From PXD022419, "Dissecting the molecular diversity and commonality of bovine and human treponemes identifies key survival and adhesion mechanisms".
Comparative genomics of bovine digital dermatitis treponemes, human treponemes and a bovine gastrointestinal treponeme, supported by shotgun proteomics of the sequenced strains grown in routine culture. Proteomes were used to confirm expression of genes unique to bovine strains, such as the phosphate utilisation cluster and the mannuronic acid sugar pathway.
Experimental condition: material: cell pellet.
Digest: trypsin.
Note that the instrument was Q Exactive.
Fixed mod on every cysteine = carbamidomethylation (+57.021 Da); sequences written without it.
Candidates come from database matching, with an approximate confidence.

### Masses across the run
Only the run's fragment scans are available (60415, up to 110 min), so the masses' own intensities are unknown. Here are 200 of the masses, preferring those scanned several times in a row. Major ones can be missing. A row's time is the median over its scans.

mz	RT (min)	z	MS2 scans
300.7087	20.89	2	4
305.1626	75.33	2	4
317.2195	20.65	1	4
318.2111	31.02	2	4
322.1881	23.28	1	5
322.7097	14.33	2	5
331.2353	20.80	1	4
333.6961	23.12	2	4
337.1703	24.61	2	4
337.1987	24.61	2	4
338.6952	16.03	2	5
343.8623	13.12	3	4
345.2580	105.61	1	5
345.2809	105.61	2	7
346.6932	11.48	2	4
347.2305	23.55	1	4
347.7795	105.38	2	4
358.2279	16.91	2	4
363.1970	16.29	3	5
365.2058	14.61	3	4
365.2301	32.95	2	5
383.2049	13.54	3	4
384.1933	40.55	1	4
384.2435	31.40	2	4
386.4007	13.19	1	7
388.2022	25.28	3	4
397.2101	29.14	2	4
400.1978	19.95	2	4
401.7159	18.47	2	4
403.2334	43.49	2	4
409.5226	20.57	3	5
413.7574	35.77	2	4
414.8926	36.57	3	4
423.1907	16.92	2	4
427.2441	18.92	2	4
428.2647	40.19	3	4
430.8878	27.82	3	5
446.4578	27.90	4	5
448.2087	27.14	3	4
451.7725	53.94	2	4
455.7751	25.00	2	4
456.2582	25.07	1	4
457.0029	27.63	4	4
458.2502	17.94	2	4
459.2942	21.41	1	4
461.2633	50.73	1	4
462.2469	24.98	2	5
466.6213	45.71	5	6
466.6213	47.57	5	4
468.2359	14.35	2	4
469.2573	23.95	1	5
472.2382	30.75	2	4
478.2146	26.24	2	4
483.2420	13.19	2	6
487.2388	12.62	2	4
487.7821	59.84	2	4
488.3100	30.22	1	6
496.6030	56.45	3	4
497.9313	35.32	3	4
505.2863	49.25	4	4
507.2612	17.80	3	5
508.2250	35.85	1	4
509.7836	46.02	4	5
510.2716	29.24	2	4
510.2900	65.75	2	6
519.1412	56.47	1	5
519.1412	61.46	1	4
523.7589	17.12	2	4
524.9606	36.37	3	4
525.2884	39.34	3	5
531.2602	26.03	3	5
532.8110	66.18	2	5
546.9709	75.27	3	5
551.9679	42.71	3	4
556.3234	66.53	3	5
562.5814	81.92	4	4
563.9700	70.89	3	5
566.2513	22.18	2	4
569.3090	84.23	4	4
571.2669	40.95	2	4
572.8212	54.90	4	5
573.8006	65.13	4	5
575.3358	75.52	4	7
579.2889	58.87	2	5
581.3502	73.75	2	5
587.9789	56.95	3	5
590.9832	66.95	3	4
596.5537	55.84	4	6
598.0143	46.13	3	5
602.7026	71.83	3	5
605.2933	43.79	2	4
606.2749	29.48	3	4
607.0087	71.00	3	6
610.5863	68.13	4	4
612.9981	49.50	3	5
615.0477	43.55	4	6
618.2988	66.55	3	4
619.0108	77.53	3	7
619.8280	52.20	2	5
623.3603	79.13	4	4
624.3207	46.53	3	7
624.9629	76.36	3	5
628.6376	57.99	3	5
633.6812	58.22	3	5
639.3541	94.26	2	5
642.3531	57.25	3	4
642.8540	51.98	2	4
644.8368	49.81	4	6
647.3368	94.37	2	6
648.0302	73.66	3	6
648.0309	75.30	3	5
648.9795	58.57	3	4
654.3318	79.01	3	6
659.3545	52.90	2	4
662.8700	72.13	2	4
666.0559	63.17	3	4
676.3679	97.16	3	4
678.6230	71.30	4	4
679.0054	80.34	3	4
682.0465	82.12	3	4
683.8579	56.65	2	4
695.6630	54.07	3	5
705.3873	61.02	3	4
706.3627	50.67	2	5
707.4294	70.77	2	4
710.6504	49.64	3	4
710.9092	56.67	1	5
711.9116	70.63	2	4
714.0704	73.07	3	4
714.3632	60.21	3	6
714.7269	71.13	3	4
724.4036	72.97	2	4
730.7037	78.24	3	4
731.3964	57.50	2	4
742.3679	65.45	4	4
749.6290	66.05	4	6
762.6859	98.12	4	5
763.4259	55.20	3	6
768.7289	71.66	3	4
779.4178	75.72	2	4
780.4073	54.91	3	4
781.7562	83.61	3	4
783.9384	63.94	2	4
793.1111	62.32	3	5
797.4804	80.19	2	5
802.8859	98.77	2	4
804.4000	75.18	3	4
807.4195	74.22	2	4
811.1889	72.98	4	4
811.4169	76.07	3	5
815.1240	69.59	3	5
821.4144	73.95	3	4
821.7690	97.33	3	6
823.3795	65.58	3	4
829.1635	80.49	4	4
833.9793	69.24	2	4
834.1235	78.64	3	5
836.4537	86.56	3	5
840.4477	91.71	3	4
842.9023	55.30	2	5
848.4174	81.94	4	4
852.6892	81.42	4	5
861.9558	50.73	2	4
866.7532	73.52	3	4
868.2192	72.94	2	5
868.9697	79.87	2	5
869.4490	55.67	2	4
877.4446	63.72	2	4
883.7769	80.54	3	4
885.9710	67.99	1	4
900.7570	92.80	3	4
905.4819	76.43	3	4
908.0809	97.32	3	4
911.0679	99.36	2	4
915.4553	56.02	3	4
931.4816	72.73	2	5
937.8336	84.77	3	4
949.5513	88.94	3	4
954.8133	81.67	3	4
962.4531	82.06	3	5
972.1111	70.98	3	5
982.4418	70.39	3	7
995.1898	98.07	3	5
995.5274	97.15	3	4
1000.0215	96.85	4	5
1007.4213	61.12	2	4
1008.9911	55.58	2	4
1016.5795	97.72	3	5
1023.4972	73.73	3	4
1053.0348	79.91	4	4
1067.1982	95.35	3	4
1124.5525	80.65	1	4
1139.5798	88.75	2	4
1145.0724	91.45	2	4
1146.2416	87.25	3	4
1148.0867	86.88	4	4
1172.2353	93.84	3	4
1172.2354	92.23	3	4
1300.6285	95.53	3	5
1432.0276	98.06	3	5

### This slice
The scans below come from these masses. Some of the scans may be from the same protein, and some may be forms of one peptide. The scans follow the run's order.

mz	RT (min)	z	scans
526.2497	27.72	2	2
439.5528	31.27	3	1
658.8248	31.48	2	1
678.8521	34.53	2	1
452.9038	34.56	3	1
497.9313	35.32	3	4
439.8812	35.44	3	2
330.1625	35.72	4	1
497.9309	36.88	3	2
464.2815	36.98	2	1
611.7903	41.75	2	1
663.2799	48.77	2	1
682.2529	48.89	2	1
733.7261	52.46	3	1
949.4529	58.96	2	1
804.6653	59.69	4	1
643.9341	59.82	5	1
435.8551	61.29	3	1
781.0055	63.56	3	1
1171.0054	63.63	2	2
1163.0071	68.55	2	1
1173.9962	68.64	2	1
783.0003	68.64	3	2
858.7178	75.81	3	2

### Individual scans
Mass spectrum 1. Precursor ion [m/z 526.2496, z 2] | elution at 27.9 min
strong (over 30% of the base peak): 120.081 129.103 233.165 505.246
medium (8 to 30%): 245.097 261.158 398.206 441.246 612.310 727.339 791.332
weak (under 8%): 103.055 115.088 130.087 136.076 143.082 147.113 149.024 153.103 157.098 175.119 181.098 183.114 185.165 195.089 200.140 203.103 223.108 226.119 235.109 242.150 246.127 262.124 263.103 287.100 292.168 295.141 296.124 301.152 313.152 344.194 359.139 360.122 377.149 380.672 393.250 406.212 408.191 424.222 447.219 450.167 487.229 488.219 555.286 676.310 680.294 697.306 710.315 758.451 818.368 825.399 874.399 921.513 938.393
Fragment matches: 147.113 y1+ | 408.191 y3+ | 505.246 y4+ | 676.310 y6+ | 938.393 y8+ | 261.158 b2+ | 791.332 b7+ | 129.103 y1-H2O+ | 130.087 y1-NH3+ | 344.194 y3-CH4SO+ | 441.246 y4-CH4SO+ | 488.219 y4-NH3+ | 555.286 y5-CH4SO+ | 612.310 y6-CH4SO+ | 727.339 y7-CH4SO+ | 233.165 a2+ | 235.109 internal FD-CO | 245.097 internal PM(+15.99) | 263.103 internal FD | 287.100 internal DGN | 359.139 internal NPM(+15.99) | 120.081 imm(F)
Peptide call: LFDGNPM(+15.99)NK
Posterior probability: 0.99
From: Flagellar filament outer layer protein FlaA (FUT82_03555, A0A0B7GZY4, Treponema phagedenis)

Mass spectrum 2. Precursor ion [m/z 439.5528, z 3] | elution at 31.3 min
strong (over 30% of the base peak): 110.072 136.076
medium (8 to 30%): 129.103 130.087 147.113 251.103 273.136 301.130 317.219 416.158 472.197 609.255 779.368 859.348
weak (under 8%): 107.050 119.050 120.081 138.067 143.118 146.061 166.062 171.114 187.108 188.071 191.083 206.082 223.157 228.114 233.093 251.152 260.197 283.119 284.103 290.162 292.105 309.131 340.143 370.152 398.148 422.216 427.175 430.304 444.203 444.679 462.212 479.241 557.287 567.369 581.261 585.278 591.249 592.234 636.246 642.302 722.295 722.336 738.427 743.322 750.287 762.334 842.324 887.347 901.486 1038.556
Fragment matches: 147.113 y1+ | 260.197 y2+ | 317.219 y3+ | 430.304 y4+ | 567.369 y5+ | 738.427 y7+ | 901.486 y8+ | 1038.556 y9+ | 416.158 b3+ | 636.246 b5+ | 750.287 b6+ | 887.347 b7+ | 129.103 y1-H2O+ | 130.087 y1-NH3+ | 398.148 b3-H2O+ | 251.103 a2+ | 722.295 a6+ | 859.348 a7+ | 143.118 internal LG-CO | 171.114 internal LG | 223.157 internal HL-CO | 251.152 internal HL | 273.136 internal YH-CO | 301.130 internal YH | 309.131 internal GNH | 422.216 internal GNHL | 472.197 internal HYGN | 110.072 imm(H) | 136.076 imm(Y)
Peptide call: DYHYGNHLGLK
Posterior probability: 0.99
From: Flagellar filament outer layer protein FlaA (FUT82_03555, A0A0B7GZY4, Treponema phagedenis)

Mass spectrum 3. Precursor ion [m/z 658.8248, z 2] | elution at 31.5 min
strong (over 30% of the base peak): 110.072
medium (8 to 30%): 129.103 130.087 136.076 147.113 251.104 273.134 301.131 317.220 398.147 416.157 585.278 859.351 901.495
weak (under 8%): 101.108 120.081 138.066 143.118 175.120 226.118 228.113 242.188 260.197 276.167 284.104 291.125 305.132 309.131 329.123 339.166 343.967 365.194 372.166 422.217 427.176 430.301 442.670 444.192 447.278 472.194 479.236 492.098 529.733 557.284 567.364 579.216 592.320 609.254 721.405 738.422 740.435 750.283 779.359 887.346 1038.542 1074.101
Same neutral mass as scan 2, at another charge and at about the same time. Shared peaks include that scan's y1+, y2+, y3+, y4+, y5+, y7+, y8+ and y9+.
Fragment matches: 147.113 y1+ | 260.197 y2+ | 317.220 y3+ | 430.301 y4+ | 567.364 y5+ | 738.422 y7+ | 901.495 y8+ | 1038.542 y9+ | 416.157 b3+ | 579.216 b4+ | 750.283 b6+ | 887.346 b7+ | 129.103 y1-H2O+ | 130.087 y1-NH3+ | 242.188 y2-H2O+ | 721.405 y7-NH3+ | 398.147 b3-H2O+ | 251.104 a2+ | 859.351 a7+ | 273.134 internal YH-CO | 301.131 internal YH | 309.131 internal GNH | 365.194 internal NHL | 422.217 internal GNHL | 472.194 internal HYGN | 101.108 imm(K) | 110.072 imm(H) | 136.076 imm(Y)
Peptide call: DYHYGNHLGLK
Posterior probability: 0.99
From: Flagellar filament outer layer protein FlaA (FUT82_03555, A0A0B7GZY4, Treponema phagedenis)

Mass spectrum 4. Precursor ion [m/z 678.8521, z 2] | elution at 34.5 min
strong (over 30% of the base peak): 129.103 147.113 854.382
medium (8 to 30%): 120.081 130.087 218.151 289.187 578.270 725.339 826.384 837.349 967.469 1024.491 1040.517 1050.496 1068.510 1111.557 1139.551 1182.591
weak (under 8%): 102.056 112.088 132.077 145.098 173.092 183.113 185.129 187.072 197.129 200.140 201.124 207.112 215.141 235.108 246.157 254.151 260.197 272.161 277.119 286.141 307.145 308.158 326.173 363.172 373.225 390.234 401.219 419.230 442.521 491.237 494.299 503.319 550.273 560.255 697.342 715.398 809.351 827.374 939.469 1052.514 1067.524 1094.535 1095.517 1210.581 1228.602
Fragment matches: 147.113 y1+ | 218.151 y2+ | 289.187 y3+ | 390.234 y4+ | 503.319 y5+ | 491.237 b4+ | 578.270 b5+ | 725.339 b6+ | 363.172 b6++ | 854.382 b7+ | 967.469 b8+ | 1068.510 b9+ | 1139.551 b10+ | 1210.581 b11+ | 129.103 y1-H2O+ | 130.087 y1-NH3+ | 200.140 y2-H2O+ | 201.124 y2-NH3+ | 272.161 y3-NH3+ | 1182.591 y11-H2O+ | 560.255 b5-H2O+ | 837.349 b7-NH3+ | 1050.496 b9-H2O+ | 550.273 a5+ | 697.342 a6+ | 826.384 a7+ | 939.469 a8+ | 1040.517 a9+ | 1111.557 a10+ | 145.098 internal TA-CO | 173.092 internal TA | 197.129 internal IT-H2O | 207.112 internal SF-CO | 215.141 internal IT | 235.108 internal SF | 277.119 internal FE | 102.056 imm(E) | 112.088 imm(R-NH3) | 120.081 imm(F)
Peptide call: RGYNSFEITAAK
Posterior probability: 0.99
From: Flagellar filament outer layer protein FlaA (FUT82_03555, A0A0B7GZY4, Treponema phagedenis)

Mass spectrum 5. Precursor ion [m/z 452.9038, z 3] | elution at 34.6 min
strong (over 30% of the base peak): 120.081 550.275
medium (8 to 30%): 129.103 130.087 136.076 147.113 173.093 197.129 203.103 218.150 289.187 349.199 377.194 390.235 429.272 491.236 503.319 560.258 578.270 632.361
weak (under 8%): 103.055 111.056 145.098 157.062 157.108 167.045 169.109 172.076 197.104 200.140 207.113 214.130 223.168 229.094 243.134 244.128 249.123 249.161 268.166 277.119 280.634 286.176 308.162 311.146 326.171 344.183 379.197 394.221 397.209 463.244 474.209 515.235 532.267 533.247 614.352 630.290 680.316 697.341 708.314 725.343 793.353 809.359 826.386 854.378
The same neutral mass as scan 4, at another charge and at about the same time. Shared peaks include that scan's b5+, b6+, b7+, y1+, y2+, y3+, y4+ and y5+.
Fragment matches: 147.113 y1+ | 218.150 y2+ | 289.187 y3+ | 145.098 y3++ | 390.235 y4+ | 503.319 y5+ | 632.361 y6+ | 214.130 b2+ | 377.194 b3+ | 491.236 b4+ | 578.270 b5+ | 725.343 b6+ | 854.378 b7+ | 129.103 y1-H2O+ | 130.087 y1-NH3+ | 200.140 y2-H2O+ | 614.352 y6-H2O+ | 197.104 b2-NH3+ | 474.209 b4-NH3+ | 560.258 b5-H2O+ | 280.634 b5-H2O++ | 708.314 b6-NH3+ | 349.199 a3+ | 463.244 a4+ | 550.275 a5+ | 697.341 a6+ | 826.386 a7+ | 173.093 internal TA | 243.134 internal EI | 244.128 internal TAA | 249.123 internal FE-CO | 268.166 internal ITA-H2O | 277.119 internal FE | 286.176 internal ITA | 326.171 internal EIT-H2O | 344.183 internal EIT | 120.081 imm(F) | 136.076 imm(Y)
Peptide call: RGYNSFEITAAK
Posterior probability: 0.99
From: Flagellar filament outer layer protein FlaA (FUT82_03555, A0A0B7GZY4, Treponema phagedenis)

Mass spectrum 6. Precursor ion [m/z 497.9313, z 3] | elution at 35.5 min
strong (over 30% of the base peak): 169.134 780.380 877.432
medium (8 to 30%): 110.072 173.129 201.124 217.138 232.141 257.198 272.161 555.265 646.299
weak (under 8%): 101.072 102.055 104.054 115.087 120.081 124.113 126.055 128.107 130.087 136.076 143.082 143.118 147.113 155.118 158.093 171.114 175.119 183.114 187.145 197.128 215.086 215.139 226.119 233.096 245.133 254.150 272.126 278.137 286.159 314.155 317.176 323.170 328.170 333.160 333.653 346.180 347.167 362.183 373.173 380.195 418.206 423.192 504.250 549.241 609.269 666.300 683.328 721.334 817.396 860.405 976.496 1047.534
Fragment matches: 175.119 y1+ | 232.141 y2+ | 347.167 y3+ | 418.206 y4+ | 555.265 y5+ | 278.137 y5++ | 683.328 y6+ | 780.380 y7+ | 877.432 y8+ | 976.496 y9+ | 1047.534 y10+ | 245.133 b2+ | 346.180 b3+ | 158.093 y1-NH3+ | 666.300 y6-NH3+ | 333.160 y6-H2O++ | 333.653 y6-NH3++ | 860.405 y8-NH3+ | 328.170 b3-H2O+ | 217.138 a2+ | 143.118 internal VA-CO | 169.134 internal VP-CO | 171.114 internal VA | 173.129 internal TV-CO | 183.114 internal TV-H2O | 197.128 internal VP | 201.124 internal TV | 215.086 internal MT-H2O | 226.119 internal PQ | 233.096 internal MT | 254.150 internal TVA-H2O | 272.161 internal TVA | 323.170 internal PPQ | 549.241 internal PQHAD | 646.299 internal PPQHAD | 101.072 imm(Q) | 104.054 imm(M) | 110.072 imm(H)
Peptide call: LMTVAVPPQHADGR
Posterior probability: 0.99
From: Flagellar filament outer layer protein FlaA (FUT82_03555, A0A0B7GZY4, Treponema phagedenis)

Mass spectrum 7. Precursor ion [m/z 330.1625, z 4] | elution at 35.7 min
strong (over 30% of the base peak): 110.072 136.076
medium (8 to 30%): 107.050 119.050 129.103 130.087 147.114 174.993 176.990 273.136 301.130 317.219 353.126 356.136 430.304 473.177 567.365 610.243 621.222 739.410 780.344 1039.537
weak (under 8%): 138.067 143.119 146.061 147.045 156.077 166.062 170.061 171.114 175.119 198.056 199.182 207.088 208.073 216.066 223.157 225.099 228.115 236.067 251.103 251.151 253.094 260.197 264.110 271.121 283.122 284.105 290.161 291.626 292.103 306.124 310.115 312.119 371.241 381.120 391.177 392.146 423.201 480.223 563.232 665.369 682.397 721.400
Against scan 2, the neutral mass is about 0.98 Da heavier. Shared peaks include that scan's y1+, y2+, y3+, y4+ and y5+. Moved by the same mass: that scan's y7+ to 739.410, y9+ to 1039.537.
Fragment matches: 147.114 y1+ | 260.197 y2+ | 317.219 y3+ | 430.304 y4+ | 567.365 y5+ | 682.397 y6+ | 739.410 y7+ | 1039.537 y9+ | 391.177 b10+++ | 129.103 y1-H2O+ | 130.087 y1-NH3+ | 665.369 y6-NH3+ | 251.103 a2+ | 143.119 internal LG-CO | 171.114 internal LG | 223.157 internal HL-CO | 225.099 internal N(+0.98)H-CO | 251.151 internal HL | 253.094 internal N(+0.98)H | 273.136 internal YH-CO | 301.130 internal YH | 310.115 internal GN(+0.98)H | 423.201 internal GN(+0.98)HL | 473.177 internal HYGN(+0.98) | 110.072 imm(H) | 136.076 imm(Y)
Peptide call: DYHYGN(+0.98)HLGLK
Posterior probability: 0.98
From: Flagellar filament outer layer protein FlaA (FUT82_03555, A0A0B7GZY4, Treponema phagedenis)

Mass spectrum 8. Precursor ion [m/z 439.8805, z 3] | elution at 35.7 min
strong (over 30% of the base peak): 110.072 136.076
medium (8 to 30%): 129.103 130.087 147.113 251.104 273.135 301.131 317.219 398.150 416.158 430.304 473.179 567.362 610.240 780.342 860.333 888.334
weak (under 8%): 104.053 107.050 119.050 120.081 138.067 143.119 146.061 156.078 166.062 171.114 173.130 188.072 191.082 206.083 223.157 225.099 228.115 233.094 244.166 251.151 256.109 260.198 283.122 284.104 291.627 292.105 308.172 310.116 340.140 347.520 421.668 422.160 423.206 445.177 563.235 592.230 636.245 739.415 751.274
The same neutral mass as scan 7, at another charge and at about the same time. Shared peaks include that scan's y1+, y2+, y3+, y4+, y5+ and y7+.
Fragment matches: 147.113 y1+ | 260.198 y2+ | 317.219 y3+ | 430.304 y4+ | 567.362 y5+ | 739.415 y7+ | 416.158 b3+ | 636.245 b5+ | 751.274 b6+ | 888.334 b7+ | 129.103 y1-H2O+ | 130.087 y1-NH3+ | 398.150 b3-H2O+ | 251.104 a2+ | 860.333 a7+ | 143.119 internal LG-CO | 171.114 internal LG | 223.157 internal HL-CO | 251.151 internal HL | 273.135 internal YH-CO | 301.131 internal YH | 308.172 internal HLG | 310.116 internal GN(+0.98)H | 473.179 internal HYGN(+0.98) | 110.072 imm(H) | 136.076 imm(Y)
Peptide call: DYHYGN(+0.98)HLGLK
Posterior probability: 0.99
From: Flagellar filament outer layer protein FlaA (FUT82_03555, A0A0B7GZY4, Treponema phagedenis)

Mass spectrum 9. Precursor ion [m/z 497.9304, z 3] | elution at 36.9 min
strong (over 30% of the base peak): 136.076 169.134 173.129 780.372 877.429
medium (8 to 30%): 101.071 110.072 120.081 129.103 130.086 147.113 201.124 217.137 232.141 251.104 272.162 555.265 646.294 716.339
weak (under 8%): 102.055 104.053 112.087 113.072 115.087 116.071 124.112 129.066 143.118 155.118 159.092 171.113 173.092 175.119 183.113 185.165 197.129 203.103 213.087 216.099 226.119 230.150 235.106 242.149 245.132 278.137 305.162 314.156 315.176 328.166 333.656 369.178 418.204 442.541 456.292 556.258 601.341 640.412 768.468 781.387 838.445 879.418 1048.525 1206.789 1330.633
Same precursor as scan 6. Shared peaks include that scan's b2+, y1+, y2+, y4+, y5+, y5++, y7+ and y8+.
Fragment matches: 175.119 y1+ | 232.141 y2+ | 418.204 y4+ | 555.265 y5+ | 278.137 y5++ | 780.372 y7+ | 877.429 y8+ | 245.132 b2+ | 333.656 y6-NH3++ | 328.166 b3-H2O+ | 217.137 a2+ | 272.162 internal TVA | 646.294 internal PPQHAD | 101.071 imm(Q) | 104.053 imm(M) | 110.072 imm(H) | 112.087 imm(R-NH3)
Peptide call: LMTVAVPPQHADGR
Posterior probability: 0.99
From: Flagellar filament outer layer protein FlaA (FUT82_03555, A0A0B7GZY4, Treponema phagedenis)

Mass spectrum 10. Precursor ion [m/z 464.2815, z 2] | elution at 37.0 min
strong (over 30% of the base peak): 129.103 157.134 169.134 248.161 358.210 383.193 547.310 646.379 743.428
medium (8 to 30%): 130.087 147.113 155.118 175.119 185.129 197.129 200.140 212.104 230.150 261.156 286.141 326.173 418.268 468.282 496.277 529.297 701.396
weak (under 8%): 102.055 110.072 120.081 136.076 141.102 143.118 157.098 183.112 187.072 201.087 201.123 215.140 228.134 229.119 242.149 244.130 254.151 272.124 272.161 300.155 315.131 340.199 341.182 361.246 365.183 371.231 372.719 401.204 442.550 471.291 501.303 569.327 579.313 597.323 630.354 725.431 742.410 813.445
Fragment matches: 147.113 y1+ | 248.161 y2+ | 361.246 y3+ | 418.268 y4+ | 547.310 y5+ | 646.379 y6+ | 743.428 y7+ | 185.129 b2+ | 129.103 y1-H2O+ | 130.087 y1-NH3+ | 230.150 y2-H2O+ | 201.123 y4-NH3++ | 529.297 y5-H2O+ | 157.134 a2+ | 169.134 internal PV-CO | 187.072 internal EG | 197.129 internal PV | 215.140 internal IT | 229.119 internal VE | 254.151 internal GIT-H2O | 272.161 internal GIT | 286.141 internal VEG | 300.155 internal EGI | 326.173 internal PVE | 383.193 internal PVEG | 401.204 internal EGIT | 496.277 internal PVEGI | 597.323 internal PVEGIT | 102.055 imm(E)
Peptide call: ALPVEGITK
Posterior probability: 0.99
From: Flagellar filament outer layer protein FlaA (FUT82_03555, A0A0B7GZY4, Treponema phagedenis)

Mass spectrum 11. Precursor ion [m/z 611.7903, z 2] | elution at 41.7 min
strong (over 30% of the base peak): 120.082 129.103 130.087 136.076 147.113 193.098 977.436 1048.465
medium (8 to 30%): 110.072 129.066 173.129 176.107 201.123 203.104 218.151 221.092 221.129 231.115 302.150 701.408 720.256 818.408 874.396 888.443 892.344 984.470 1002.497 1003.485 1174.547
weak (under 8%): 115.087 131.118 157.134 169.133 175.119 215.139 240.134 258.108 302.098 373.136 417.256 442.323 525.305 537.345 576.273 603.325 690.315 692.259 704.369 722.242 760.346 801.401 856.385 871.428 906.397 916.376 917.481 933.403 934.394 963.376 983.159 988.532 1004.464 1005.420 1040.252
Against scan 5, this peptide measures about 134.12 Da lighter. Recurring here: that scan's y1+ and y2+. Moved by the same mass: scan 5's b7+ to 720.256 (b6+ here).
Fragment matches: 147.113 y1+ | 218.151 y2+ | 801.401 y7+ | 888.443 y8+ | 1002.497 y9+ | 221.092 b2+ | 720.256 b6+ | 934.394 b8+ | 1005.420 b9+ | 129.103 y1-H2O+ | 130.087 y1-NH3+ | 201.123 y2-NH3+ | 871.428 y8-NH3+ | 984.470 y9-H2O+ | 916.376 b8-H2O+ | 193.098 a2+ | 906.397 a8+ | 977.436 a9+ | 215.139 internal IT | 120.082 imm(F) | 136.076 imm(Y)
Peptide call: GYNSFEITAAK with a sodium ion in place of a proton (+21.982 Da) (unlocalised)
Posterior probability: 0.90
From: Flagellar filament outer layer protein FlaA (FUT82_03555, A0A0B7GZY4, Treponema phagedenis)

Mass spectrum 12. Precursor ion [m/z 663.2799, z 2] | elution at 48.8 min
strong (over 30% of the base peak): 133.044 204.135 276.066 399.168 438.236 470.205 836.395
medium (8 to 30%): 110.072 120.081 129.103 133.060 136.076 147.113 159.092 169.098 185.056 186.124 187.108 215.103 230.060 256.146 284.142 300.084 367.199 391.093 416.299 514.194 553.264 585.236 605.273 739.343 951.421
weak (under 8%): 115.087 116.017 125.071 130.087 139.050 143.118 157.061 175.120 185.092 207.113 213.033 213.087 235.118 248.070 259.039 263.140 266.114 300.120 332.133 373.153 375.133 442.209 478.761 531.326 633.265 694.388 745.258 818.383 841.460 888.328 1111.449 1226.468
Fragment matches: 147.113 y1+ | 204.135 y2+ | 367.199 y3+ | 438.236 y4+ | 553.264 y5+ | 739.343 y6+ | 836.395 y7+ | 951.421 y8+ | 1111.449 y9+ | 215.103 b2+ | 375.133 b3+ | 888.328 b7+ | 129.103 y1-H2O+ | 130.087 y1-NH3+ | 186.124 y2-H2O+ | 818.383 y7-H2O+ | 187.108 a2+ | 373.153 internal WDA | 391.093 internal DCD | 399.168 internal DPW | 470.205 internal PWDA | 514.194 internal DPWD | 633.265 internal PWDAY | 133.044 imm(C(cam)) | 136.076 imm(Y) | 159.092 imm(W)
Peptide call: VDCDPWDAYGK
Posterior probability: 0.99
From: Flagellar filament outer layer protein FlaA (FUT82_03555, A0A0B7GZY4, Treponema phagedenis)
Looks chimeric with: HPDSFCSGAADFYDKLR [z=3] - 175.120 y1+ | 235.118 b2+ | 416.299 y3+ | 531.326 y4+ | 694.388 y5+ | 841.460 y6+

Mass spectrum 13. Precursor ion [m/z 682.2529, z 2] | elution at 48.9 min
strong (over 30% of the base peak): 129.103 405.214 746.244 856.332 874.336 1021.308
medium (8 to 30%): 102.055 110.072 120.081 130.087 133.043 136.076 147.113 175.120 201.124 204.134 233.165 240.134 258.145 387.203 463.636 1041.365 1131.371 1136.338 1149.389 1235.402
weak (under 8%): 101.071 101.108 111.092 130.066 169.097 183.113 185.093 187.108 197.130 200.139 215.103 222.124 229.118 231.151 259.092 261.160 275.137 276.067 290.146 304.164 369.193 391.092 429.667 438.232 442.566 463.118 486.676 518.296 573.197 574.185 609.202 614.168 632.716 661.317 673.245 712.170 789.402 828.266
Compared with scan 12, this peptide measures about 37.95 Da heavier. Recurring here: scan 12's b2+, y1+, y2+ and y4+. Shifted by that mass: that scan's y7+ to 874.336, y9+ to 1149.389.
Fragment matches: 147.113 y1+ | 204.134 y2+ | 438.232 y4+ | 874.336 y7+ | 1149.389 y9+ | 632.716 y10++ | 215.103 b2+ | 129.103 y1-H2O+ | 130.087 y1-NH3+ | 573.197 y5-H2O+ | 574.185 y5-NH3+ | 856.332 y7-H2O+ | 486.676 y8-NH3++ | 187.108 a2+ | 673.245 precursor-H2O++ | 391.092 internal DCD | 101.108 imm(K) | 133.043 imm(C(cam)) | 136.076 imm(Y)
Peptide call: VDCDPWDAYGK, carrying a calcium ion in place of two protons (+37.947 Da) at an undetermined site
Posterior probability: 0.90
From: Flagellar filament outer layer protein FlaA (FUT82_03555, A0A0B7GZY4, Treponema phagedenis)

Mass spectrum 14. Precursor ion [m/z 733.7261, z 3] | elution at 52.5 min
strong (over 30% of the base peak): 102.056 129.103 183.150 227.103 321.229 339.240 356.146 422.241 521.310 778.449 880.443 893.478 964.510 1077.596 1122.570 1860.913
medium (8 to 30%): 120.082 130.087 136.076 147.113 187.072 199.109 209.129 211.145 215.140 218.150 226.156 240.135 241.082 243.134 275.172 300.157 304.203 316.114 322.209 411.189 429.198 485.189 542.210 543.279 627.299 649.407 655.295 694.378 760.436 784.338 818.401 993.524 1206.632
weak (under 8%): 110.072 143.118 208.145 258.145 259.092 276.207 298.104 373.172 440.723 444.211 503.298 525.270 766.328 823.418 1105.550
Fragment matches: 147.113 y1+ | 218.150 y2+ | 275.172 y3+ | 422.241 y4+ | 521.310 y5+ | 649.407 y6+ | 778.449 y7+ | 893.478 y8+ | 964.510 y9+ | 1077.596 y10+ | 1206.632 y11+ | 1860.913 y17+ | 226.156 b2+ | 339.240 b3+ | 694.378 b6+ | 823.418 b7+ | 880.443 b8+ | 440.723 b8++ | 993.524 b9+ | 1122.570 b10+ | 129.103 y1-H2O+ | 130.087 y1-NH3+ | 258.145 y3-NH3+ | 760.436 y7-H2O+ | 208.145 b2-H2O+ | 209.129 b2-NH3+ | 321.229 b3-H2O+ | 322.209 b3-NH3+ | 1105.550 b10-NH3+ | 183.150 internal PI-CO | 187.072 internal EG | 199.109 internal PE-CO | 211.145 internal PI | 215.140 internal LE-CO | 227.103 internal PE | 241.082 internal EE-H2O | 243.134 internal LE | 259.092 internal EE | 298.104 internal EEG-H2O | 300.157 internal EGL | 316.114 internal EEG | 356.146 internal PEE | 373.172 internal DEK | 429.198 internal EEGL | 444.211 internal ADEK | 485.189 internal PEEE | 542.210 internal PEEEG | 655.295 internal PEEEGL | 102.056 imm(E) | 120.082 imm(F)
Peptide call: KPIPEEEGLELADEKVFGAK
Posterior probability: 0.99
From: Flagellar filament outer layer protein FlaA (FUT82_03555, A0A0B7GZY4, Treponema phagedenis)

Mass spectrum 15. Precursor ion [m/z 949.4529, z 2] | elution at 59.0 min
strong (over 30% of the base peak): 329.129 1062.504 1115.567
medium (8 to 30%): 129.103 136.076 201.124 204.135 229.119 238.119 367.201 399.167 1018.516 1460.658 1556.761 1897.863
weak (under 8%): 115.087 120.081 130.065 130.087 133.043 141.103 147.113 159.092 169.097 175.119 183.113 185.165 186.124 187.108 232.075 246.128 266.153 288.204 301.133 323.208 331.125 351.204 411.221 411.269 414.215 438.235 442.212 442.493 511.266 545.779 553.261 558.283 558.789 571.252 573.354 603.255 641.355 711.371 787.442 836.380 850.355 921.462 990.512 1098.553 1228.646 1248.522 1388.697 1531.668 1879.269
Relative to scan 12, this peptide measures about 572.35 Da heavier. Recurring here: that scan's y1+, y2+, y3+, y4+, y5+ and y7+. Shifted by that mass: that scan's b2+ to 787.442 (b7+ here), b7+ to 1460.658 (b12+ here).
Fragment matches: 147.113 y1+ | 204.135 y2+ | 367.201 y3+ | 438.235 y4+ | 553.261 y5+ | 836.380 y7+ | 573.354 b5+ | 787.442 b7+ | 1062.504 b9+ | 1460.658 b12+ | 129.103 y1-H2O+ | 130.087 y1-NH3+ | 186.124 y2-H2O+ | 187.108 y2-NH3+ | 185.165 a2+ | 399.167 internal DPW | 120.081 imm(F) | 133.043 imm(C(cam)) | 136.076 imm(Y) | 159.092 imm(W)
Peptide call: IVGFRVDCDPWDAYGK
Posterior probability: 0.99
From: Flagellar filament outer layer protein FlaA (FUT82_03555, A0A0B7GZY4, Treponema phagedenis)

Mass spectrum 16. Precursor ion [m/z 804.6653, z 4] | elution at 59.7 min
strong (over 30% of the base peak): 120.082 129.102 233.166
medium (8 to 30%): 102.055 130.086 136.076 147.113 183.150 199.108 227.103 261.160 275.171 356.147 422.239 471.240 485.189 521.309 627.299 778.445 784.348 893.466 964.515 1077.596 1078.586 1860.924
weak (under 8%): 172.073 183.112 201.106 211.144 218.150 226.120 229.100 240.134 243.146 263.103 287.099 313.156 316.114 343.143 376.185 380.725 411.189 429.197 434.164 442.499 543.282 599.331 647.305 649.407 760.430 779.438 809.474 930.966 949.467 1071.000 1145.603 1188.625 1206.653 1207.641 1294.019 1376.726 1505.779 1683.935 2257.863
Compared with scan 14, the neutral mass is about 1016.48 Da heavier. The peaks in common include scan 14's y5+, y6+, y7+, y8+, y9+, y10+, y11+ and y17+.
Fragment matches: 147.113 y1+ | 218.150 y2+ | 275.171 y3+ | 422.239 y4+ | 521.309 y5+ | 649.407 y6+ | 778.445 y7+ | 893.466 y8+ | 964.515 y9+ | 1077.596 y10+ | 1206.653 y11+ | 1376.726 y13+ | 1505.779 y14+ | 1860.924 y17+ | 930.966 y17++ | 261.160 b2+ | 376.185 b3+ | 129.102 y1-H2O+ | 130.086 y1-NH3+ | 760.430 y7-H2O+ | 380.725 y7-H2O++ | 1188.625 y11-H2O+ | 243.146 b2-H2O+ | 233.166 a2+ | 172.073 internal GN | 183.150 internal PI-CO | 199.108 internal PE-CO | 201.106 internal PM-CO | 211.144 internal PI | 227.103 internal PE | 229.100 internal PM | 263.103 internal FD | 287.099 internal DGN | 316.114 internal EEG | 343.143 internal NPM | 356.147 internal PEE | 429.197 internal EEGL | 434.164 internal FDGN | 471.240 internal PMNK | 485.189 internal PEEE | 599.331 internal PMNKK | 102.055 imm(E) | 120.082 imm(F)
Peptide call: LFDGNPMNKKPIPEEEGLELADEKVFGAK
Posterior probability: 0.99
From: Flagellar filament outer layer protein FlaA (FUT82_03555, A0A0B7GZY4, Treponema phagedenis)

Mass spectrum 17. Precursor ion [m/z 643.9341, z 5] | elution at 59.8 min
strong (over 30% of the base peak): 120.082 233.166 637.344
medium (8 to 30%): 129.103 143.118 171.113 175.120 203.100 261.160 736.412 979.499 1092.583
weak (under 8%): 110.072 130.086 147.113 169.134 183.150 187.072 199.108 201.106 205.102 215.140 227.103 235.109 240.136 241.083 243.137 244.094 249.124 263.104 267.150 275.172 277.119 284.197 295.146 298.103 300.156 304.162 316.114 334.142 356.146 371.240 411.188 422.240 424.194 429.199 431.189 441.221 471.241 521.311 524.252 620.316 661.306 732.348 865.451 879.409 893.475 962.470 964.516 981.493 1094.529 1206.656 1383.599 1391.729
The same neutral mass as scan 16, in a different charge state and at about the same time. Recurring here: that scan's b2+, y1+, y3+, y4+, y5+, y8+, y9+ and y11+.
Fragment matches: 147.113 y1+ | 275.172 y3+ | 422.240 y4+ | 521.311 y5+ | 893.475 y8+ | 964.516 y9+ | 1206.656 y11+ | 261.160 b2+ | 129.103 y1-H2O+ | 130.086 y1-NH3+ | 233.166 a2+ | 298.103 internal EEG-H2O | 300.156 internal EGL | 316.114 internal EEG | 356.146 internal PEE | 371.240 internal NKK | 429.199 internal EEGL | 471.241 internal PMNK | 120.082 imm(F)
Peptide call: LFDGNPMNKKPIPEEEGLELADEKVFGAK
Posterior probability: 0.90
From: Flagellar filament outer layer protein FlaA (FUT82_03555, A0A0B7GZY4, Treponema phagedenis)
Looks chimeric with: IFFEGELINEVPVHER [z=3] - 175.120 y1+ | 304.162 y2+ | 441.221 y3+ | 637.344 y5+ | 736.412 y6+ | 865.451 y7+ | 979.499 y8+ | 1092.583 y9+ | 1391.729 y12+

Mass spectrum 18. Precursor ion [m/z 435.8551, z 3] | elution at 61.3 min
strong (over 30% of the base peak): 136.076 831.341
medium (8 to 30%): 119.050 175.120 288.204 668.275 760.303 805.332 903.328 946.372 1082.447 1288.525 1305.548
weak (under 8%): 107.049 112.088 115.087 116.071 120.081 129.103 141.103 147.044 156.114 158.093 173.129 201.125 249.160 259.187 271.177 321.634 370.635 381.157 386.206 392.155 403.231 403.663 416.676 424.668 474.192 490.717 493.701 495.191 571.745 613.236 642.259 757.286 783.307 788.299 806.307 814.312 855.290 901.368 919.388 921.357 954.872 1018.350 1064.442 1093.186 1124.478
Fragment matches: 175.120 y1+ | 288.204 y2+ | 403.231 y3+ | 571.745 y8++ | 903.328 b6+ | 1018.350 b7+ | 158.093 y1-NH3+ | 271.177 y2-NH3+ | 386.206 y3-NH3+ | 424.668 y6-H2O++ | 1124.478 y8-H2O+ | 1305.548 precursor+ | 112.088 imm(R-NH3) | 120.081 imm(F) | 136.076 imm(Y)
Peptide call: YYIYFDDLR plus a calcium ion in place of two protons (+37.947 Da), site not determined
Posterior probability: 0.90
From: Flagellar filament outer layer protein FlaA (FUT82_03555, A0A0B7GZY4, Treponema phagedenis)

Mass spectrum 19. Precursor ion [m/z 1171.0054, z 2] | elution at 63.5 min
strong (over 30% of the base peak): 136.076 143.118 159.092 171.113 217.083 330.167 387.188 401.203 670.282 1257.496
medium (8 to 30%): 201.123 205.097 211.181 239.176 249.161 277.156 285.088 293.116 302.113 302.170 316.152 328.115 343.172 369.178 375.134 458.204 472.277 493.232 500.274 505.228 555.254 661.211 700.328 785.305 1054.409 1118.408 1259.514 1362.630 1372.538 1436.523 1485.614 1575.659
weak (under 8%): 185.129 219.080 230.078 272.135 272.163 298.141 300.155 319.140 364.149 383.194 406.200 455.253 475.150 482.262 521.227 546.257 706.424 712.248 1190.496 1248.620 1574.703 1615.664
Fragment matches: 205.097 y1+ | 319.140 y2+ | 1436.523 y12+ | 171.113 b2+ | 272.163 b3+ | 387.188 b4+ | 500.274 b5+ | 1362.630 b12+ | 1574.703 b14+ | 302.113 y2-NH3+ | 1372.538 y12-CH4SO+ | 369.178 b4-H2O+ | 482.262 b5-H2O+ | 143.118 a2+ | 472.277 a5+ | 201.123 internal VT | 217.083 internal TD | 219.080 internal M(+15.99)A | 230.078 internal DN | 249.161 internal LY-CO | 272.135 internal RD | 277.156 internal LY | 293.116 internal YE | 298.141 internal VTD-H2O | 300.155 internal IDA | 316.152 internal VTD | 328.115 internal DPD | 330.167 internal TDL | 343.172 internal DAR | 406.200 internal LYE | 475.150 internal PDDM(+15.99) | 493.232 internal TDLY | 521.227 internal DLYE | 661.211 internal PDDM(+15.99)AD | 136.076 imm(Y) | 159.092 imm(W)
Peptide call: AVTDLYEIDARDPDDM(+15.99)ADNW
Posterior probability: 0.90
From: Flagellar filament outer layer protein FlaA (FUT82_03555, A0A0B7GZY4, Treponema phagedenis)

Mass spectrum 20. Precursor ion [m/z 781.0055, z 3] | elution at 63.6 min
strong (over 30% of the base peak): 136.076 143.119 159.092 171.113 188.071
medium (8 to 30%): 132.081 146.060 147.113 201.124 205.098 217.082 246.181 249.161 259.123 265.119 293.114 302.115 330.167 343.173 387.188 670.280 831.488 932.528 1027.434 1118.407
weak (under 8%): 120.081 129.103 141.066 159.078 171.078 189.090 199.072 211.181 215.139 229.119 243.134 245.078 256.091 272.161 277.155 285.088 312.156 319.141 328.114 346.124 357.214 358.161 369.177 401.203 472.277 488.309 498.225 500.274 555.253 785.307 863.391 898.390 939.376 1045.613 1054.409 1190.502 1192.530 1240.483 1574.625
The same neutral mass as scan 19, in a different charge state and at about the same time. Recurring here: scan 19's b2+, b3+, b4+, b5+, y1+ and y2+.
Fragment matches: 205.098 y1+ | 319.141 y2+ | 171.113 b2+ | 272.161 b3+ | 387.188 b4+ | 500.274 b5+ | 302.115 y2-NH3+ | 369.177 b4-H2O+ | 143.119 a2+ | 472.277 a5+ | 189.090 internal TD-CO | 199.072 internal TD-H2O | 201.124 internal VT | 215.139 internal EI-CO | 217.082 internal TD | 229.119 internal DL | 243.134 internal EI | 249.161 internal LY-CO | 265.119 internal YE-CO | 277.155 internal LY | 293.114 internal YE | 312.156 internal TDL-H2O | 328.114 internal DPD | 330.167 internal TDL | 343.173 internal DAR | 358.161 internal EID | 136.076 imm(Y) | 159.092 imm(W)
Peptide call: AVTDLYEIDARDPDDM(+15.99)ADNW
Posterior probability: 0.90
From: Flagellar filament outer layer protein FlaA (FUT82_03555, A0A0B7GZY4, Treponema phagedenis)
Looks chimeric with: LGTDELTTEILEVK [z=2] - 147.113 y1+ | 246.181 y2+ | 488.309 y4+ | 831.488 y7+ | 932.528 y8+ | 1045.613 y9+

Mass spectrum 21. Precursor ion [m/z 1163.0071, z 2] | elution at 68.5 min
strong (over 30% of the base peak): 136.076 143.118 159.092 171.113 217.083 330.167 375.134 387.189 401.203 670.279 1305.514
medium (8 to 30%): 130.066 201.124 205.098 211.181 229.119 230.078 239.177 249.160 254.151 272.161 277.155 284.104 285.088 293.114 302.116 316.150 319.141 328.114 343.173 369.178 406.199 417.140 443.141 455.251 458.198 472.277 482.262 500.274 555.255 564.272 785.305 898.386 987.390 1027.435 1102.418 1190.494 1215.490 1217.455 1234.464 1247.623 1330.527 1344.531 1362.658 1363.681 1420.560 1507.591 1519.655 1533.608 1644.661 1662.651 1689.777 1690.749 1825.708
Relative to scan 20, the neutral mass is about 16.00 Da lighter. Shared peaks include that scan's b2+, b3+, b4+, b5+, y1+ and y2+.
Fragment matches: 205.098 y1+ | 319.141 y2+ | 1234.464 y10+ | 1305.514 y11+ | 1420.560 y12+ | 1533.608 y13+ | 1662.651 y14+ | 1825.708 y15+ | 1027.435 y17++ | 171.113 b2+ | 272.161 b3+ | 387.189 b4+ | 500.274 b5+ | 1247.623 b11+ | 1362.658 b12+ | 1689.777 b15+ | 302.116 y2-NH3+ | 417.140 y3-NH3+ | 1217.455 y10-NH3+ | 1644.661 y14-H2O+ | 254.151 b3-H2O+ | 369.178 b4-H2O+ | 482.262 b5-H2O+ | 143.118 a2+ | 472.277 a5+ | 201.124 internal VT | 217.083 internal TD | 229.119 internal DL | 230.078 internal DN | 249.160 internal LY-CO | 277.155 internal LY | 293.114 internal YE | 316.150 internal VTD | 328.114 internal DPD | 330.167 internal TDL | 343.173 internal DAR | 406.199 internal LYE | 443.141 internal DPDD | 458.198 internal DARD | 136.076 imm(Y) | 159.092 imm(W)
Peptide call: AVTDLYEIDARDPDDMADNW
Posterior probability: 0.99
From: Flagellar filament outer layer protein FlaA (FUT82_03555, A0A0B7GZY4, Treponema phagedenis)

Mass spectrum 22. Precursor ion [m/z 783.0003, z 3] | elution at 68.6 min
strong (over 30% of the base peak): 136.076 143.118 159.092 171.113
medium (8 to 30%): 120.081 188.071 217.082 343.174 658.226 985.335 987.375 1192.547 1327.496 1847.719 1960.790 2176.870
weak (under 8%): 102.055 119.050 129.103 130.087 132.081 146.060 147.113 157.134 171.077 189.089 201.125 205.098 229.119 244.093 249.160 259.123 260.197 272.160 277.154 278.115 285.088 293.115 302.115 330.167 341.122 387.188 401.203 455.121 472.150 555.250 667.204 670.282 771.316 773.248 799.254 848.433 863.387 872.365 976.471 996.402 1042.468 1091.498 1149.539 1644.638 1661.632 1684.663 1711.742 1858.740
Against scan 21, this peptide measures about 21.98 Da heavier. The peaks in common include that scan's b2+, b3+, b4+ and y1+. Shifted by that mass: scan 21's y11+ to 1327.496, y14+ to 1684.663, y15+ to 1847.719.
Fragment matches: 205.098 y1+ | 658.226 y5+ | 773.248 y6+ | 985.335 y8+ | 1327.496 y11+ | 1684.663 y14+ | 1847.719 y15+ | 1960.790 y16+ | 2176.870 y18+ | 171.113 b2+ | 272.160 b3+ | 387.188 b4+ | 302.115 y2-NH3+ | 143.118 a2+ | 189.089 internal TD-CO | 201.125 internal VT | 217.082 internal TD | 229.119 internal DL | 249.160 internal LY-CO | 277.154 internal LY | 293.115 internal YE | 330.167 internal TDL | 343.174 internal DAR | 455.121 internal DMAD(+21.98) | 667.204 internal PDDMAD(+21.98) | 102.055 imm(E) | 136.076 imm(Y) | 159.092 imm(W)
Peptide call: AVTDLYEIDARDPDDMADNW plus a sodium ion in place of a proton (+21.982 Da), site not determined
Posterior probability: 0.90
From: Flagellar filament outer layer protein FlaA (FUT82_03555, A0A0B7GZY4, Treponema phagedenis)

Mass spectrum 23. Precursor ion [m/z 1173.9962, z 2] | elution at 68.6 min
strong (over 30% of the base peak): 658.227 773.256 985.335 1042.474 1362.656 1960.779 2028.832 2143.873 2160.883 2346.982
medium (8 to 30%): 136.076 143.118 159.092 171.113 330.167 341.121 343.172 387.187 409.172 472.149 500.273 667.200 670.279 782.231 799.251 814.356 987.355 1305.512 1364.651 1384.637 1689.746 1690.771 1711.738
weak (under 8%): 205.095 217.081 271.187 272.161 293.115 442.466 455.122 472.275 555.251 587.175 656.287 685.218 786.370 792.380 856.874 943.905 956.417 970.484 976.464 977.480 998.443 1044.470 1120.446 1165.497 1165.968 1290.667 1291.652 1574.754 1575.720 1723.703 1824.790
Same neutral mass as scan 22, at another charge and at about the same time. The peaks in common include scan 22's b2+, b3+, b4+, y1+, y5+, y6+ and y8+.
Fragment matches: 205.095 y1+ | 658.227 y5+ | 773.256 y6+ | 985.335 y8+ | 171.113 b2+ | 272.161 b3+ | 387.187 b4+ | 500.273 b5+ | 792.380 b7+ | 1362.656 b12+ | 1689.746 b15+ | 2028.832 b18+ | 143.118 a2+ | 472.275 a5+ | 2346.982 precursor+ | 217.081 internal TD | 293.115 internal YE | 330.167 internal TDL | 343.172 internal DAR | 455.122 internal DMAD(+21.98) | 667.200 internal PDDMAD(+21.98) | 136.076 imm(Y) | 159.092 imm(W)
Peptide call: AVTDLYEIDARDPDDMADNW and a sodium ion in place of a proton (+21.982 Da), position not fixed by the fragments
Posterior probability: 0.85
Not ruled out: other, probability 0.15
From: Flagellar filament outer layer protein FlaA (FUT82_03555, A0A0B7GZY4, Treponema phagedenis)

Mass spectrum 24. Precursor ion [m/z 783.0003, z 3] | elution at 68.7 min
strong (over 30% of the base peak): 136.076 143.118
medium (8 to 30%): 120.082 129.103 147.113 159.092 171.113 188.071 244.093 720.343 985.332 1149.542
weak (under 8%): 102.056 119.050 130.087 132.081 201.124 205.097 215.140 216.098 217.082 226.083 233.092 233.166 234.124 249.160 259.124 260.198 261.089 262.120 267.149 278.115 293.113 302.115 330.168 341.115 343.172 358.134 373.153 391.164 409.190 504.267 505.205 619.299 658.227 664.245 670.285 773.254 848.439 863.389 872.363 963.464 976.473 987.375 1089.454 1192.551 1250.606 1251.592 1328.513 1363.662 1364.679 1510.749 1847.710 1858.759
Fragment matches: 205.097 y1+ | 505.205 y4+ | 773.254 y6+ | 985.332 y8+ | 664.245 y11++ | 1847.710 y15+ | 171.113 b2+ | 302.115 y2-NH3+ | 143.118 a2+ | 201.124 internal VT | 217.082 internal TD | 293.113 internal YE | 330.168 internal TDL | 343.172 internal DAR | 102.056 imm(E) | 136.076 imm(Y) | 159.092 imm(W)
Peptide call: AVTDLYEIDARDPDDMADNW and a sodium ion in place of a proton (+21.982 Da), position not fixed by the fragments
Posterior probability: 0.40
Not ruled out: other, probability 0.60
From: Flagellar filament outer layer protein FlaA (FUT82_03555, A0A0B7GZY4, Treponema phagedenis), if the peptide is right

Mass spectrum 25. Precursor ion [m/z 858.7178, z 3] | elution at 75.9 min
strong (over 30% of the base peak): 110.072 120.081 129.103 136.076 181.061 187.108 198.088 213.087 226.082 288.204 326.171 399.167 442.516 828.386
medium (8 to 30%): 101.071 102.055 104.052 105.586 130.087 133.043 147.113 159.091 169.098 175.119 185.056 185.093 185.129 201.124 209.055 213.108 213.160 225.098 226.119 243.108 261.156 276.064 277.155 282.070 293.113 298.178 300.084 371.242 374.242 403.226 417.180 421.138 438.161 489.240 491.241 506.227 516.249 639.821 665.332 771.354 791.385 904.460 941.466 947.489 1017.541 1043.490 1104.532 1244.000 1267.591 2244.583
Relative to scan 18, this peptide measures about 1268.59 Da heavier. Shared peaks include that scan's y1+, y2+ and y3+.
Fragment matches: 175.119 y1+ | 288.204 y2+ | 403.226 y3+ | 665.332 y5+ | 828.386 y6+ | 941.466 y7+ | 1104.532 y8+ | 1267.591 y9+ | 187.108 a2+ | 399.167 internal DPW | 120.081 imm(F) | 133.043 imm(C(cam)) | 136.076 imm(Y) | 159.091 imm(W)
Peptide call: VDCDPWDAYGKYYIYFDDLR
Posterior probability: 0.90
From: Flagellar filament outer layer protein FlaA (FUT82_03555, A0A0B7GZY4, Treponema phagedenis)

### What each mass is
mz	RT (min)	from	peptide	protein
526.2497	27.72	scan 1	LFDGNPM(+15.99)NK	Flagellar filament outer layer protein FlaA (A0A0B7GZY4)
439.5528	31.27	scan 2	DYHYGNHLGLK	Flagellar filament outer layer protein FlaA (A0A0B7GZY4)
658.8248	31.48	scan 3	DYHYGNHLGLK	Flagellar filament outer layer protein FlaA (A0A0B7GZY4)
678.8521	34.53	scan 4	RGYNSFEITAAK	Flagellar filament outer layer protein FlaA (A0A0B7GZY4)
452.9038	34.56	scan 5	RGYNSFEITAAK	Flagellar filament outer layer protein FlaA (A0A0B7GZY4)
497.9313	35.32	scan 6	LMTVAVPPQHADGR	Flagellar filament outer layer protein FlaA (A0A0B7GZY4)
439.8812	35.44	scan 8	DYHYGN(+0.98)HLGLK	Flagellar filament outer layer protein FlaA (A0A0B7GZY4)
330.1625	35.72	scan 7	DYHYGN(+0.98)HLGLK	Flagellar filament outer layer protein FlaA (A0A0B7GZY4)
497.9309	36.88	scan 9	LMTVAVPPQHADGR	Flagellar filament outer layer protein FlaA (A0A0B7GZY4)
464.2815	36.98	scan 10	ALPVEGITK	Flagellar filament outer layer protein FlaA (A0A0B7GZY4)
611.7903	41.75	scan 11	GYNSFEITAAK and a sodium ion in place of a proton (+21.982 Da), position not fixed by the fragments	Flagellar filament outer layer protein FlaA (A0A0B7GZY4)
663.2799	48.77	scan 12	VDCDPWDAYGK	Flagellar filament outer layer protein FlaA (A0A0B7GZY4)
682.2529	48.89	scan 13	VDCDPWDAYGK with a calcium ion in place of two protons (+37.947 Da); the site is not settled	Flagellar filament outer layer protein FlaA (A0A0B7GZY4)
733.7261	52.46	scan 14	KPIPEEEGLELADEKVFGAK	Flagellar filament outer layer protein FlaA (A0A0B7GZY4)
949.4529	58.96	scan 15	IVGFRVDCDPWDAYGK	Flagellar filament outer layer protein FlaA (A0A0B7GZY4)
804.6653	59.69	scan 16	LFDGNPMNKKPIPEEEGLELADEKVFGAK	Flagellar filament outer layer protein FlaA (A0A0B7GZY4)
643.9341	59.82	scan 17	LFDGNPMNKKPIPEEEGLELADEKVFGAK	Flagellar filament outer layer protein FlaA (A0A0B7GZY4)
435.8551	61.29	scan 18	YYIYFDDLR with a calcium ion in place of two protons (+37.947 Da); the site is not settled	Flagellar filament outer layer protein FlaA (A0A0B7GZY4)
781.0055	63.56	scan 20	AVTDLYEIDARDPDDM(+15.99)ADNW	Flagellar filament outer layer protein FlaA (A0A0B7GZY4)
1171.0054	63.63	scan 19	AVTDLYEIDARDPDDM(+15.99)ADNW	Flagellar filament outer layer protein FlaA (A0A0B7GZY4)
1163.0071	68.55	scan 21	AVTDLYEIDARDPDDMADNW	Flagellar filament outer layer protein FlaA (A0A0B7GZY4)
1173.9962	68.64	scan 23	AVTDLYEIDARDPDDMADNW + a sodium ion in place of a proton (+21.982 Da) (site open)	Flagellar filament outer layer protein FlaA (A0A0B7GZY4)
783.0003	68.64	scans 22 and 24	AVTDLYEIDARDPDDMADNW + a sodium ion in place of a proton (+21.982 Da) (site open)	Flagellar filament outer layer protein FlaA (A0A0B7GZY4)
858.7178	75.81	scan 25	VDCDPWDAYGKYYIYFDDLR	Flagellar filament outer layer protein FlaA (A0A0B7GZY4)

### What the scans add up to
- Scans 1, 2, 3, 4, 5, 6, 7, 8, 9, 10, 11, 12, 13, 14, 15, 16, 17, 18, 19, 20, 21, 22, 23 and 25: 13 peptides of Flagellar filament outer layer protein FlaA (FUT82_03555, A0A0B7GZY4, Treponema phagedenis). These scans cover residues 81-109, 115-135, 176-189 and 196-251 of its 251 residues. Scan 24 may belong here too.